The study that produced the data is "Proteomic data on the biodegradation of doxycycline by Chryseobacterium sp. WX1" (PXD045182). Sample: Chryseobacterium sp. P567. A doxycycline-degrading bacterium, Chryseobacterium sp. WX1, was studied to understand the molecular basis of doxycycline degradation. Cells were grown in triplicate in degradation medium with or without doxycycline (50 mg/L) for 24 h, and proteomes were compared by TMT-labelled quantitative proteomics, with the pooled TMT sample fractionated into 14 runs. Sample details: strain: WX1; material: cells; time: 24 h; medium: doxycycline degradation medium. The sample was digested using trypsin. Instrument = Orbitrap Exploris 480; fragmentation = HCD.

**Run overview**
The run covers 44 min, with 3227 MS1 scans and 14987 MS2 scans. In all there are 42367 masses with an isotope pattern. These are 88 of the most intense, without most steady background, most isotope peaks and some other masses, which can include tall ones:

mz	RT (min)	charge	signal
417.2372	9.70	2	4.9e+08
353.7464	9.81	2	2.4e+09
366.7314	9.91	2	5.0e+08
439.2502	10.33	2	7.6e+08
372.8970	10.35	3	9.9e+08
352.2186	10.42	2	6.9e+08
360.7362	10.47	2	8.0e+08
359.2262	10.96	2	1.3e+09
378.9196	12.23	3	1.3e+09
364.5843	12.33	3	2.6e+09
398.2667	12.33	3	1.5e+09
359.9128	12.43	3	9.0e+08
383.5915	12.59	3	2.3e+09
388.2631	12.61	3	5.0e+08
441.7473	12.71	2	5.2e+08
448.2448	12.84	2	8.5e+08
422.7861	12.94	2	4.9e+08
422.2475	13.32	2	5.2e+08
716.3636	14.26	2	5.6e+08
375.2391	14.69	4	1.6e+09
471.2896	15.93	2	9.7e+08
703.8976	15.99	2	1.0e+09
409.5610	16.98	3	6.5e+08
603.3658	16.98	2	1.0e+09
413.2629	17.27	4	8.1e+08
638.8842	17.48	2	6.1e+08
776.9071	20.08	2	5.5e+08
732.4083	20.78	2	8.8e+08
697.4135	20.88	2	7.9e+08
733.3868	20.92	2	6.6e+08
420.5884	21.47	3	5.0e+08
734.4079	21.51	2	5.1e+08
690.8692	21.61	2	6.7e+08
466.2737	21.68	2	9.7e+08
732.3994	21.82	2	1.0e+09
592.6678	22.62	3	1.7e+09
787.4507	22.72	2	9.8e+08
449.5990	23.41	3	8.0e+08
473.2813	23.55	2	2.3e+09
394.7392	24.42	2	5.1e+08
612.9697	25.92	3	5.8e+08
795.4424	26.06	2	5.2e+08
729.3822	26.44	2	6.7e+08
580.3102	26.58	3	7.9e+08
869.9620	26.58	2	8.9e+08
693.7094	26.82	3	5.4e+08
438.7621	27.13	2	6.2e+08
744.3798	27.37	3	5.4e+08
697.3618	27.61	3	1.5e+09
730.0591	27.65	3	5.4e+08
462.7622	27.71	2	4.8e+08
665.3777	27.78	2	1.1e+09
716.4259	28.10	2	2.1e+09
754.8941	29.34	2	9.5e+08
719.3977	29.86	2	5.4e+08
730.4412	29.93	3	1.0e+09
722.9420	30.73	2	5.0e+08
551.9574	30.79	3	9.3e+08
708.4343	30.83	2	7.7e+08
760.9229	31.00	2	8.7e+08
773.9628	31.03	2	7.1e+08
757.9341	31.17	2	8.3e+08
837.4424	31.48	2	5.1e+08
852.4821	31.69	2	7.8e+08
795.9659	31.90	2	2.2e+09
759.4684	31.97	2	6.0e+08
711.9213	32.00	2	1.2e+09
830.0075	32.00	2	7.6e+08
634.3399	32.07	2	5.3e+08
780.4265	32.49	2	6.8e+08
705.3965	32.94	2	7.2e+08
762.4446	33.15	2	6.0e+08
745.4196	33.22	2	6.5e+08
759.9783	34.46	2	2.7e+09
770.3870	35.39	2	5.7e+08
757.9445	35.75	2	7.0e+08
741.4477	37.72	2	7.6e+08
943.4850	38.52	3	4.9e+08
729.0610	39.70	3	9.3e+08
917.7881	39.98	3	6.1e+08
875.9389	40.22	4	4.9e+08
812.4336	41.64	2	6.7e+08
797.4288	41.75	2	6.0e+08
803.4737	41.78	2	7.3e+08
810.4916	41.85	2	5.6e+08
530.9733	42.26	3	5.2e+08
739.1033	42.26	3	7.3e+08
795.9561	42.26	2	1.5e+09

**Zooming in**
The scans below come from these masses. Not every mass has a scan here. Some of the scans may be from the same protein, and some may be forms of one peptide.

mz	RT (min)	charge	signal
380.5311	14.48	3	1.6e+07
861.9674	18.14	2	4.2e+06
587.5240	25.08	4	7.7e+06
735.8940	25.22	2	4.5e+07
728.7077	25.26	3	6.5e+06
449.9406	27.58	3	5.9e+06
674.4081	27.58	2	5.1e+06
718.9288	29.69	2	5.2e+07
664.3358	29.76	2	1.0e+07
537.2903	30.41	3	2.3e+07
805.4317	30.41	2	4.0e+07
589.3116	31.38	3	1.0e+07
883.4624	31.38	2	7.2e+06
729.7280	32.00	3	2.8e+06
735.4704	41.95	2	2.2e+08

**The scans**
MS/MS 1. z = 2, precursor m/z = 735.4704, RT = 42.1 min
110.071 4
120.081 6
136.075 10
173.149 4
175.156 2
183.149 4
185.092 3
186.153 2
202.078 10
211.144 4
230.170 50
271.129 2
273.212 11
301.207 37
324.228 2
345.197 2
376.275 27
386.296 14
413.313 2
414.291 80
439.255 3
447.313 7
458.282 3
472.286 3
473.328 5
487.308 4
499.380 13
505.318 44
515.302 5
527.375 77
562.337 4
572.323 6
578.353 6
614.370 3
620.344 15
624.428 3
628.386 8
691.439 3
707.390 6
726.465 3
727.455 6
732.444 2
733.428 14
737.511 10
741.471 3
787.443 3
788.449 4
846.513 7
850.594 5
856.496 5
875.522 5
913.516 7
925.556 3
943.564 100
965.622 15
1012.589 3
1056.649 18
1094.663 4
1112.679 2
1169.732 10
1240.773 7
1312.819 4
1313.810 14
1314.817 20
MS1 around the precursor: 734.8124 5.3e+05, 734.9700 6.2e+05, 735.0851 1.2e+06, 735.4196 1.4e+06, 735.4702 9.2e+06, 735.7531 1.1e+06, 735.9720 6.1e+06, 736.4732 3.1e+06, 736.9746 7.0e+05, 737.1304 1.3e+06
Putative peptide: (+229.16)-ALIPLLN(+0.98)EK(+229.16) (confidence 99%)
From: a variant or close relative of Ubiquinone-dependent pyruvate dehydrogenase (EU348_13655, A0A411DP70, Chryseobacterium indologenes)
Peak labels: 943.564 y6, 414.291 b2, 527.375 b3, 230.170 tag ion, 505.318 y2, 301.207 b1, 376.275 y1, 1056.649 y7, 620.344 y3, 965.622 b7, 733.428 y4, 386.296 a2, 499.380 a3, 273.212 a1, 1169.732 y8, 737.511 b5, 846.513 y5, 850.594 b6, 183.149 internal IP-CO, 211.144 internal IP, 1094.663 b8, 487.308 y2-H2O, 925.556 y6-H2O, 439.255 internal PLLN(+0.98), 472.286 y6 2+, 726.465 prec-H2O 2+, 624.428 b4, 324.228 internal LIP

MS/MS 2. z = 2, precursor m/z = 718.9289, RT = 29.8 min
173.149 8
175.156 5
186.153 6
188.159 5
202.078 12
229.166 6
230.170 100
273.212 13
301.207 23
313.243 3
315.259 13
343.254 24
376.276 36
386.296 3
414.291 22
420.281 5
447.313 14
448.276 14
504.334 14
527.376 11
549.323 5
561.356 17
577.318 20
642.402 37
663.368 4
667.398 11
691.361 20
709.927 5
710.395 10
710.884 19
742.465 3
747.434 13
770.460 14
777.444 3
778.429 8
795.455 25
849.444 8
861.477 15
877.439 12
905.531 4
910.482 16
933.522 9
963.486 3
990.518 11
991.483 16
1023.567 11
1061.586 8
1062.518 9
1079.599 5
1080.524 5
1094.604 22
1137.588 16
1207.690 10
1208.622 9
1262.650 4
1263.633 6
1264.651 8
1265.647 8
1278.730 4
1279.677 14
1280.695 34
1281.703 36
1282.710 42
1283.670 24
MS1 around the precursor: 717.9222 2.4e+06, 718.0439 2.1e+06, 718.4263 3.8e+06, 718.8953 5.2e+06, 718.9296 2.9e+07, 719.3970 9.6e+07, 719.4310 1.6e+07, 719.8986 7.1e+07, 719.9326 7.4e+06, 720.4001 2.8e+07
Putative peptide: (+229.16)-LALDQYQK(+229.16) (confidence 99%)
From: Ketoacyl-ACP synthase III (EU348_10565, A0A411DMQ1, Chryseobacterium indologenes)
Peak labels: 230.170 tag ion, 642.402 b4, 376.276 y1, 795.455 y4, 343.254 b1, 414.291 b2, 1094.604 y7, 910.482 y5, 770.460 b5, 504.334 y2, 315.259 a1, 1023.567 y6, 527.376 b3, 667.398 y3, 933.522 b6, 1061.586 b7, 778.429 y4-NH3, 709.927 prec-H2O 2+, 905.531 a6, 386.296 a2, 742.465 a5, 777.444 y4-H2O

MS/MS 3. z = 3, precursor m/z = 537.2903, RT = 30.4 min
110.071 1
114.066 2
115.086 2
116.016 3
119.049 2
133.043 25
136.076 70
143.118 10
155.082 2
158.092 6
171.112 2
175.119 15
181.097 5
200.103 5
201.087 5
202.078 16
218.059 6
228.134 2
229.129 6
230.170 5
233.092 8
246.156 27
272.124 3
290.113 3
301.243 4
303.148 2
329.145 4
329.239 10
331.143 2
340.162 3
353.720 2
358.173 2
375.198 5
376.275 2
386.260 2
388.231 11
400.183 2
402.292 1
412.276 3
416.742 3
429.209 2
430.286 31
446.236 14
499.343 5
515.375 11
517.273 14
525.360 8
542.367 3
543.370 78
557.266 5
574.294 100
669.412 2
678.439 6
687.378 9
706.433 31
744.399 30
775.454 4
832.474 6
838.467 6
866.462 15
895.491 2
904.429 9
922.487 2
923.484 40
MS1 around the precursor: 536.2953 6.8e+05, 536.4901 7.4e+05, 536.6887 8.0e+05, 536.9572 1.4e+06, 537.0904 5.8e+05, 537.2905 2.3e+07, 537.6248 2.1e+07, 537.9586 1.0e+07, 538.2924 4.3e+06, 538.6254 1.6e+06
Putative peptide: (+229.16)-VTLYC(+57.02)GIGAAEAR (confidence 99%)
From: Ubiquinone-dependent pyruvate dehydrogenase (EU348_13655, A0A411DP70, Chryseobacterium indologenes)
Peak labels: 574.294 y6, 543.370 b3, 136.076 immonium Y, 923.484 b6, 706.433 b4, 430.286 b2, 744.399 y8, 246.156 y2, 133.043 immonium C(cam), 866.462 b5, 175.119 y1, 446.236 y4, 517.273 y5, 515.375 a3, 143.118 internal GI-CO, 329.239 b1, 687.378 y7, 904.429 y9, 525.360 b3-H2O, 229.129 y2-NH3, 678.439 a4, 838.467 a5, 218.059 internal C(+57.02)G, 158.092 y1-NH3, 230.170 tag ion, 375.198 y3, 201.087 internal AE, 200.103 internal GAA, 557.266 y6-NH3, 301.243 a1, 329.145 internal GAAE, 412.276 b2-H2O, 272.124 internal AAE, 429.209 y4-NH3, 171.112 internal GI, 331.143 internal C(+57.02)GI, 895.491 a6, 358.173 y3-NH3, 228.134 internal GIG, 402.292 a2

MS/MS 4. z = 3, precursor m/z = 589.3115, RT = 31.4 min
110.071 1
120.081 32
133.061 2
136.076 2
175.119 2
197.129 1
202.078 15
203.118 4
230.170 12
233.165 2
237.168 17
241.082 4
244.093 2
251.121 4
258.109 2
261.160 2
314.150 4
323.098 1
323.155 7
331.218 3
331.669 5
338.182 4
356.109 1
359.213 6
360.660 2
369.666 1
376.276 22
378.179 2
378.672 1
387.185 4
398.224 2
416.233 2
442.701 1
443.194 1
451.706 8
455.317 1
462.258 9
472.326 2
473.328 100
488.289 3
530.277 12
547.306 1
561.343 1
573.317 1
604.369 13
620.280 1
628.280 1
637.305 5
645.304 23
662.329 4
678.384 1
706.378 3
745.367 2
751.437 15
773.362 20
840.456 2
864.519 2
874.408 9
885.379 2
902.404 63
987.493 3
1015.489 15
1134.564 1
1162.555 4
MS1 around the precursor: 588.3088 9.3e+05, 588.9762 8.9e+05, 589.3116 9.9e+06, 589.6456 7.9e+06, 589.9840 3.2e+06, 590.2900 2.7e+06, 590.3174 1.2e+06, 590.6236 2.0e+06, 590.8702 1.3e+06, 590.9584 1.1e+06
Putative peptide: (+229.16)-EGNDQEIFMPK(+229.16) (confidence 99%)
From: Alpha-amylase (EU348_01395, A0A411DHQ8, Chryseobacterium indologenes)
Peak labels: 473.328 y2, 902.404 b6, 120.081 immonium F, 645.304 b4, 376.276 y1, 773.362 b5, 237.168 y2 2+, 751.437 y4, 1015.489 b7, 604.369 y3, 230.170 tag ion, 530.277 b3, 874.408 a6, 359.213 b1, 1162.555 b8, 987.493 a7, 331.218 a1, 233.165 internal IF-CO, 885.379 b6-NH3, 261.160 internal IF, 864.519 y5, 416.233 b2, 745.367 a5, 398.224 b2-H2O, 258.109 internal QE, 244.093 internal DQ, 1134.564 a8, 455.317 y2-H2O, 628.280 b4-NH3

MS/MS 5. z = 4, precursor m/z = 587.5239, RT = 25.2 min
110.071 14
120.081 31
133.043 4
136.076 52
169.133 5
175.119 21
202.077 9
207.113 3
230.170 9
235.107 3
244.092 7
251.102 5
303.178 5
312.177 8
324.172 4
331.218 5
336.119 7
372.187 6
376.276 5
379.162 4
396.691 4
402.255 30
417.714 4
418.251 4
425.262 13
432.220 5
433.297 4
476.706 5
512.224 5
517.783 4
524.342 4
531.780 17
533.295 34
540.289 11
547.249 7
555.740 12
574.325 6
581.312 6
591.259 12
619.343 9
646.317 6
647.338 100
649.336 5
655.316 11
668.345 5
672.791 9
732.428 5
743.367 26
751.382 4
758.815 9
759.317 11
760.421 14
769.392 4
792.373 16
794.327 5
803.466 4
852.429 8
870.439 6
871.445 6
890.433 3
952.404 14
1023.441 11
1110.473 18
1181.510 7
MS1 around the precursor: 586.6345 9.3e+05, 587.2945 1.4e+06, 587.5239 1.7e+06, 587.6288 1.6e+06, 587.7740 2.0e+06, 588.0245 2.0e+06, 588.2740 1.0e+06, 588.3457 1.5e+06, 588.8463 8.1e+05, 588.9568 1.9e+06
Putative peptide: (+229.16)-TAMNLAGDYASAC(+57.02)HDDIHR (confidence 99%)
From: 3'-phosphate/5'-hydroxy nucleic acid ligase (EU348_13455, A0A411DPA7, Chryseobacterium indologenes)
Peak labels: 647.338 b4, 136.076 immonium Y, 533.295 b3, 402.255 b2, 175.119 y1, 1110.473 y9, 792.373 y6, 760.421 b5, 952.404 y7, 110.071 immonium H, 425.262 y3, 555.740 y9 2+, 591.259 y10 2+, 655.316 y5, 540.289 y4, 1023.441 y8, 759.317 y13 2+ M+1, 619.343 a4, 758.815 y13 2+, 230.170 tag ion, 672.791 y11 2+, 312.177 y2, 336.119 internal GDY, 244.092 internal AGD, 1181.510 y10, 794.327 y14 2+, 476.706 y7 2+, 732.428 a5, 331.218 b1, 512.224 y8 2+, 396.691 y6 2+, 133.043 immonium C(cam), 207.113 internal YA-CO, 235.107 internal YA

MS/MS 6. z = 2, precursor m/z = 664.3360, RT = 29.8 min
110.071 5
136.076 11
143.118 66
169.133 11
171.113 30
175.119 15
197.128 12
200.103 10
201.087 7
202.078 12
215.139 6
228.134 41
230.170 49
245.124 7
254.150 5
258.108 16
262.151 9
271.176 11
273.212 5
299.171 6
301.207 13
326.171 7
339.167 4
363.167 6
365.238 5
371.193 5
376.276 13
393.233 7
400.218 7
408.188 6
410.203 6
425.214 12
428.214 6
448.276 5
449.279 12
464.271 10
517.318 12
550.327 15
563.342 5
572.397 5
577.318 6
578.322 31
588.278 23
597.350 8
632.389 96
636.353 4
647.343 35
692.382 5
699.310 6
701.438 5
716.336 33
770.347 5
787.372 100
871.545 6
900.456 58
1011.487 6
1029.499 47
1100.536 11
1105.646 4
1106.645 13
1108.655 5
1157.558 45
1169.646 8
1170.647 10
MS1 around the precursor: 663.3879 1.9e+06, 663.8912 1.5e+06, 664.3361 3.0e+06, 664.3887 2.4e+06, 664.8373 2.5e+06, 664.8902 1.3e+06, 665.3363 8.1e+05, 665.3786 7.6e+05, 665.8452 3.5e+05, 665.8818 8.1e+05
Putative peptide: GLGAEIAQYYSR (confidence 99%)
From: 3'-phosphate/5'-hydroxy nucleic acid ligase (EU348_13455, A0A411DPA7, Chryseobacterium indologenes)
Peak labels: 787.372 y6, 143.118 a2, 900.456 y7, 1029.499 y8, 1157.558 y10, 228.134 b3, 716.336 y5, 171.113 b2, 588.278 y4, 258.108 internal GAE, 175.119 y1, 425.214 y3, 271.176 a4, 1100.536 y9, 136.076 immonium Y, 200.103 internal AQ, 262.151 y2, 201.087 internal AE, 245.124 y2-NH3, 400.218 a5, 299.171 b4, 363.167 internal AQY, 1011.487 y8-H2O, 408.188 y3-NH3, 699.310 y5-NH3, 410.203 b5-H2O, 428.214 b5, 770.347 y6-NH3, 371.193 internal LGAE

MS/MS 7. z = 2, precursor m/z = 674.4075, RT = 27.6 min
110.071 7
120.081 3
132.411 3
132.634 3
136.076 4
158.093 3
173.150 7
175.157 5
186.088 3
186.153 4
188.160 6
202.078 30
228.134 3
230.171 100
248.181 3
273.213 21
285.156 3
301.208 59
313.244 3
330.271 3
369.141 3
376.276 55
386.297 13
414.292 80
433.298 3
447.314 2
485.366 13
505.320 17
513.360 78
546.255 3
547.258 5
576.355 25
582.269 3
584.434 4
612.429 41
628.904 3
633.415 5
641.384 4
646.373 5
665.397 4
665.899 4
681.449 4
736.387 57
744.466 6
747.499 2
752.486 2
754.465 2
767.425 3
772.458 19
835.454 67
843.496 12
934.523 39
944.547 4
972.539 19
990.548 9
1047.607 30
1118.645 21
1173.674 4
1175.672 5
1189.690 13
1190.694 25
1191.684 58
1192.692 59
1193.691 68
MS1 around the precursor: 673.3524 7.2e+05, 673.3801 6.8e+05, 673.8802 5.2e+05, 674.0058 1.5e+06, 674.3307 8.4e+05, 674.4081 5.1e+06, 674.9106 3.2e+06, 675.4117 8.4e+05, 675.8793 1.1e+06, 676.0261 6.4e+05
Putative peptide: (+229.16)-ALVVC(+57.02)AEK(+229.16) (confidence 99%)
From: Ketoacyl-ACP synthase III (EU348_10565, A0A411DMQ1, Chryseobacterium indologenes)
Peak labels: 230.171 tag ion, 414.292 b2, 513.360 b3, 835.454 y5, 301.208 b1, 736.387 y4, 376.276 y1, 612.429 b4, 934.523 y6, 1047.607 y7, 576.355 y3, 273.213 a1, 972.539 b7, 772.458 b5, 505.320 y2, 386.297 a2, 485.366 a3, 843.496 b6, 744.466 a5, 944.547 a7, 665.899 prec-NH3 2+, 665.397 prec-H2O 2+, 584.434 a4

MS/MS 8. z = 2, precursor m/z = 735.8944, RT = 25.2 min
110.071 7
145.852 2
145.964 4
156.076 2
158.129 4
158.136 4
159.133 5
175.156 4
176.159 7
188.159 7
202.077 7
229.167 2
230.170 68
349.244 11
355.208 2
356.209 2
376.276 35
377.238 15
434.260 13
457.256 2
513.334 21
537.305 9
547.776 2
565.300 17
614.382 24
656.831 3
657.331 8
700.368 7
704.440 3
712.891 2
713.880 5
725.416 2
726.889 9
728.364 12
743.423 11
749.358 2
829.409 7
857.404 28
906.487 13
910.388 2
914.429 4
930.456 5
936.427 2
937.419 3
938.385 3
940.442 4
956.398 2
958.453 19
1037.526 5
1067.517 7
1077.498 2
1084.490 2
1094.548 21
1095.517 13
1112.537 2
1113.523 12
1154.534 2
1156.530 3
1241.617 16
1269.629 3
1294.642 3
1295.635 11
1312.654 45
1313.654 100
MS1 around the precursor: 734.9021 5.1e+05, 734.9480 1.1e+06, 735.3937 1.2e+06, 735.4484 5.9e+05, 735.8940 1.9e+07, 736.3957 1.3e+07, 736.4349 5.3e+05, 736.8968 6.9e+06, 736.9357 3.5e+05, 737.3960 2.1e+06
Putative peptide: (+229.16)-FGMYETHK(+229.16) (confidence 99%)
From: 3'-phosphate/5'-hydroxy nucleic acid ligase (EU348_13455, A0A411DPA7, Chryseobacterium indologenes)
Peak labels: 230.170 tag ion, 376.276 y1, 857.404 b5, 614.382 y3, 513.334 y2, 1094.548 y7, 958.453 b6, 565.300 b3, 377.238 b1, 1095.517 b7, 906.487 y5, 434.260 b2, 728.364 b4, 349.244 a1, 743.423 y4, 726.889 prec-H2O 2+, 537.305 a3, 829.409 a5, 700.368 a4, 1067.517 a7, 110.071 immonium H, 930.456 a6, 1037.526 y6, 940.442 b6-H2O, 725.416 y4-H2O, 1077.498 b7-H2O, 547.776 y7 2+

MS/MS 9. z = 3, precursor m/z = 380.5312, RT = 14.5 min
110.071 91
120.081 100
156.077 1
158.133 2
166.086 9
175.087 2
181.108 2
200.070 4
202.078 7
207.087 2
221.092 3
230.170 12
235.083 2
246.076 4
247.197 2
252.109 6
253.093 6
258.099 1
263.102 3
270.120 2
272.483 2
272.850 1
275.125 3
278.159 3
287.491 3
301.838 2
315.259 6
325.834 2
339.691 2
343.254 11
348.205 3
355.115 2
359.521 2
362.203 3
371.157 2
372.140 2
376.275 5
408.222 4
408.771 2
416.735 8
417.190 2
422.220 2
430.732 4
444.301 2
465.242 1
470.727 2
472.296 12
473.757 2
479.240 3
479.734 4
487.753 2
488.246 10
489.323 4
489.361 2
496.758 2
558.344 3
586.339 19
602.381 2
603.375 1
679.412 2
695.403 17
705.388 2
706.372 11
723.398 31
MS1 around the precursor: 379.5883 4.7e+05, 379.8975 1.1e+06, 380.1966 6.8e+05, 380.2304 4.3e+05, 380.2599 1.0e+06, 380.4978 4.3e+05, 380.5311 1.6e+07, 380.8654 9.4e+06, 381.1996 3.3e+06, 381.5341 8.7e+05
Putative peptide: (+229.16)-IENHHNF (confidence 95%)
From: 3'-phosphate/5'-hydroxy nucleic acid ligase (EU348_13455, A0A411DPA7, Chryseobacterium indologenes)
Peak labels: 120.081 immonium F, 110.071 immonium H, 723.398 b4, 586.339 b3, 695.403 a4, 472.296 b2, 230.170 tag ion, 343.254 b1, 706.372 b4-NH3, 166.086 y1, 252.109 internal NH, 315.259 a1, 430.732 b5 2+, 558.344 a3, 479.240 b6-NH3 2+, 263.102 y2-NH3, 275.125 internal HH, 362.203 b4 2+, 444.301 a2, 705.388 b4-H2O, 487.753 b6 2+, 422.220 b5-NH3 2+, 417.190 y3

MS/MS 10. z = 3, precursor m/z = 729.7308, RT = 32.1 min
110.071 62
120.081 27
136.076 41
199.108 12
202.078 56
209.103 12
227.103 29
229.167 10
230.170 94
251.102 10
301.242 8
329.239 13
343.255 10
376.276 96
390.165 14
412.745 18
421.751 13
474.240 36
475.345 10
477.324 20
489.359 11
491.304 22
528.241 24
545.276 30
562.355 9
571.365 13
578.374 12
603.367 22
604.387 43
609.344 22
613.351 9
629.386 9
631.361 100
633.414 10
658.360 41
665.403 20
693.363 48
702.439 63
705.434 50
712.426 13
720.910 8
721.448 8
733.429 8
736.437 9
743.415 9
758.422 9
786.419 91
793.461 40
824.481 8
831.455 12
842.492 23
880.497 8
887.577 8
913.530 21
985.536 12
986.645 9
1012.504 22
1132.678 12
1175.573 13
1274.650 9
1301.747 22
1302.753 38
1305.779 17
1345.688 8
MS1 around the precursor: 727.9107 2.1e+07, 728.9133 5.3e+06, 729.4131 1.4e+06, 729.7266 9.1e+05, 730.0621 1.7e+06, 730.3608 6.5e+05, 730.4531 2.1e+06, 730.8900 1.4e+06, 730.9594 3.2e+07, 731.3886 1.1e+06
Putative peptide: (+229.16)-EN(+0.98)AIQPEYVAHTLDK(+229.16) (confidence 98%)
From: Ubiquinone-dependent pyruvate dehydrogenase (EU348_13655, A0A411DP70, Chryseobacterium indologenes)
Peak labels: 376.276 y1, 230.170 tag ion, 786.419 b5, 110.071 immonium H, 705.434 y4, 604.387 y3, 658.360 b4, 136.076 immonium Y, 474.240 b2, 545.276 b3, 227.103 internal PE, 842.492 y5, 491.304 y2, 913.530 y6, 412.745 y5-H2O 2+, 390.165 internal PEY, 1175.573 b8, 421.751 y5 2+, 209.103 internal AH, 199.108 internal PE-CO, 1274.650 b9, 758.422 a5, 824.481 y5-H2O, 1345.688 b10

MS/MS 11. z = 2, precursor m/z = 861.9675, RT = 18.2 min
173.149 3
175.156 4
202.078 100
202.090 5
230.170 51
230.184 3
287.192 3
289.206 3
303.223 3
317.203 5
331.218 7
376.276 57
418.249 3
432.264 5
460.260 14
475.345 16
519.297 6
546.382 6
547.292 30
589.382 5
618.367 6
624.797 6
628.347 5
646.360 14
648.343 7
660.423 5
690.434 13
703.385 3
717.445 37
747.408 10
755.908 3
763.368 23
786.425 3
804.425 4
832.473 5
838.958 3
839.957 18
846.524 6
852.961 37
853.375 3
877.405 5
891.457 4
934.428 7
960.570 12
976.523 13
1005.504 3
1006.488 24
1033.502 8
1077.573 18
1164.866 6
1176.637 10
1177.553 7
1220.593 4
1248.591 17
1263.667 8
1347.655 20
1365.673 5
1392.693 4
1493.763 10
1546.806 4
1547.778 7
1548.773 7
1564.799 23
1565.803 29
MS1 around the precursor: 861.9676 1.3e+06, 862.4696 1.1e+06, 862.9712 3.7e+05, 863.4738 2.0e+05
Putative peptide: (+229.16)-STETDNGVTNVK(+229.16) (confidence 99%)
From: PorT family protein (EU348_10875, A0A411DMS7, Chryseobacterium indologenes)
Peak labels: 376.276 y1, 230.170 tag ion, 852.961 prec-H2O 2+, 547.292 b3, 763.368 b5, 1347.655 b11, 1248.591 b10, 475.345 y2, 690.434 y4, 960.570 y7, 1176.637 y9, 1033.502 b8, 934.428 b7, 648.343 b4, 846.524 y6, 519.297 a3, 877.405 b6, 589.382 y3, 317.203 b1, 1220.593 a10, 1005.504 a8, 418.249 b2, 289.206 a1

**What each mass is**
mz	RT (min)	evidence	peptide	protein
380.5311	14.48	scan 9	(+229.16)-IENHHNF	3'-phosphate/5'-hydroxy nucleic acid ligase (A0A411DPA7)
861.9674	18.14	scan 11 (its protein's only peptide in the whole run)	(+229.16)-STETDNGVTNVK(+229.16)	PorT family protein (A0A411DMS7) (rests on one peptide)
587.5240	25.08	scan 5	(+229.16)-TAMNLAGDYASAC(+57.02)HDDIHR	3'-phosphate/5'-hydroxy nucleic acid ligase (A0A411DPA7)
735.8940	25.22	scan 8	(+229.16)-FGMYETHK(+229.16)	3'-phosphate/5'-hydroxy nucleic acid ligase (A0A411DPA7)
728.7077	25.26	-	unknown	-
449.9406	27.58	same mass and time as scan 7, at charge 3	(+229.16)-ALVVC(+57.02)AEK(+229.16)	Ketoacyl-ACP synthase III (A0A411DMQ1)
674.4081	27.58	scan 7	(+229.16)-ALVVC(+57.02)AEK(+229.16)	Ketoacyl-ACP synthase III (A0A411DMQ1)
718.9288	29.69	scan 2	(+229.16)-LALDQYQK(+229.16)	Ketoacyl-ACP synthase III (A0A411DMQ1)
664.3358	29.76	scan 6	GLGAEIAQYYSR	3'-phosphate/5'-hydroxy nucleic acid ligase (A0A411DPA7)
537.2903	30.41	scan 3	(+229.16)-VTLYC(+57.02)GIGAAEAR	Ubiquinone-dependent pyruvate dehydrogenase (A0A411DP70)
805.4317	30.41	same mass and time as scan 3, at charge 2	(+229.16)-VTLYC(+57.02)GIGAAEAR	Ubiquinone-dependent pyruvate dehydrogenase (A0A411DP70)
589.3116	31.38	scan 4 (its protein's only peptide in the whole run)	(+229.16)-EGNDQEIFMPK(+229.16)	Alpha-amylase (A0A411DHQ8) (rests on one peptide)
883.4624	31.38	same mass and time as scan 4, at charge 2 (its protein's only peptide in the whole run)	(+229.16)-EGNDQEIFMPK(+229.16)	Alpha-amylase (A0A411DHQ8) (rests on one peptide)
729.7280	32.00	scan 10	(+229.16)-EN(+0.98)AIQPEYVAHTLDK(+229.16)	Ubiquinone-dependent pyruvate dehydrogenase (A0A411DP70)
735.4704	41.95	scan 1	(+229.16)-ALIPLLN(+0.98)EK(+229.16)	a variant or close relative of Ubiquinone-dependent pyruvate dehydrogenase (A0A411DP70)

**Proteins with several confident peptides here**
- Scans 1, 3 and 10: 3 peptides of Ubiquinone-dependent pyruvate dehydrogenase (EU348_13655, A0A411DP70, Chryseobacterium indologenes) or of its close relatives.
- Scans 2 and 7: 2 peptides of Ketoacyl-ACP synthase III (EU348_10565, A0A411DMQ1, Chryseobacterium indologenes). These scans cover residues 139-146 and 289-296 of its 325 residues.
- Scans 5, 6, 8 and 9: 4 peptides of 3'-phosphate/5'-hydroxy nucleic acid ligase (EU348_13455, A0A411DPA7, Chryseobacterium indologenes). These scans cover residues 179-186, 258-269, 299-317 and 331-337 of its 463 residues.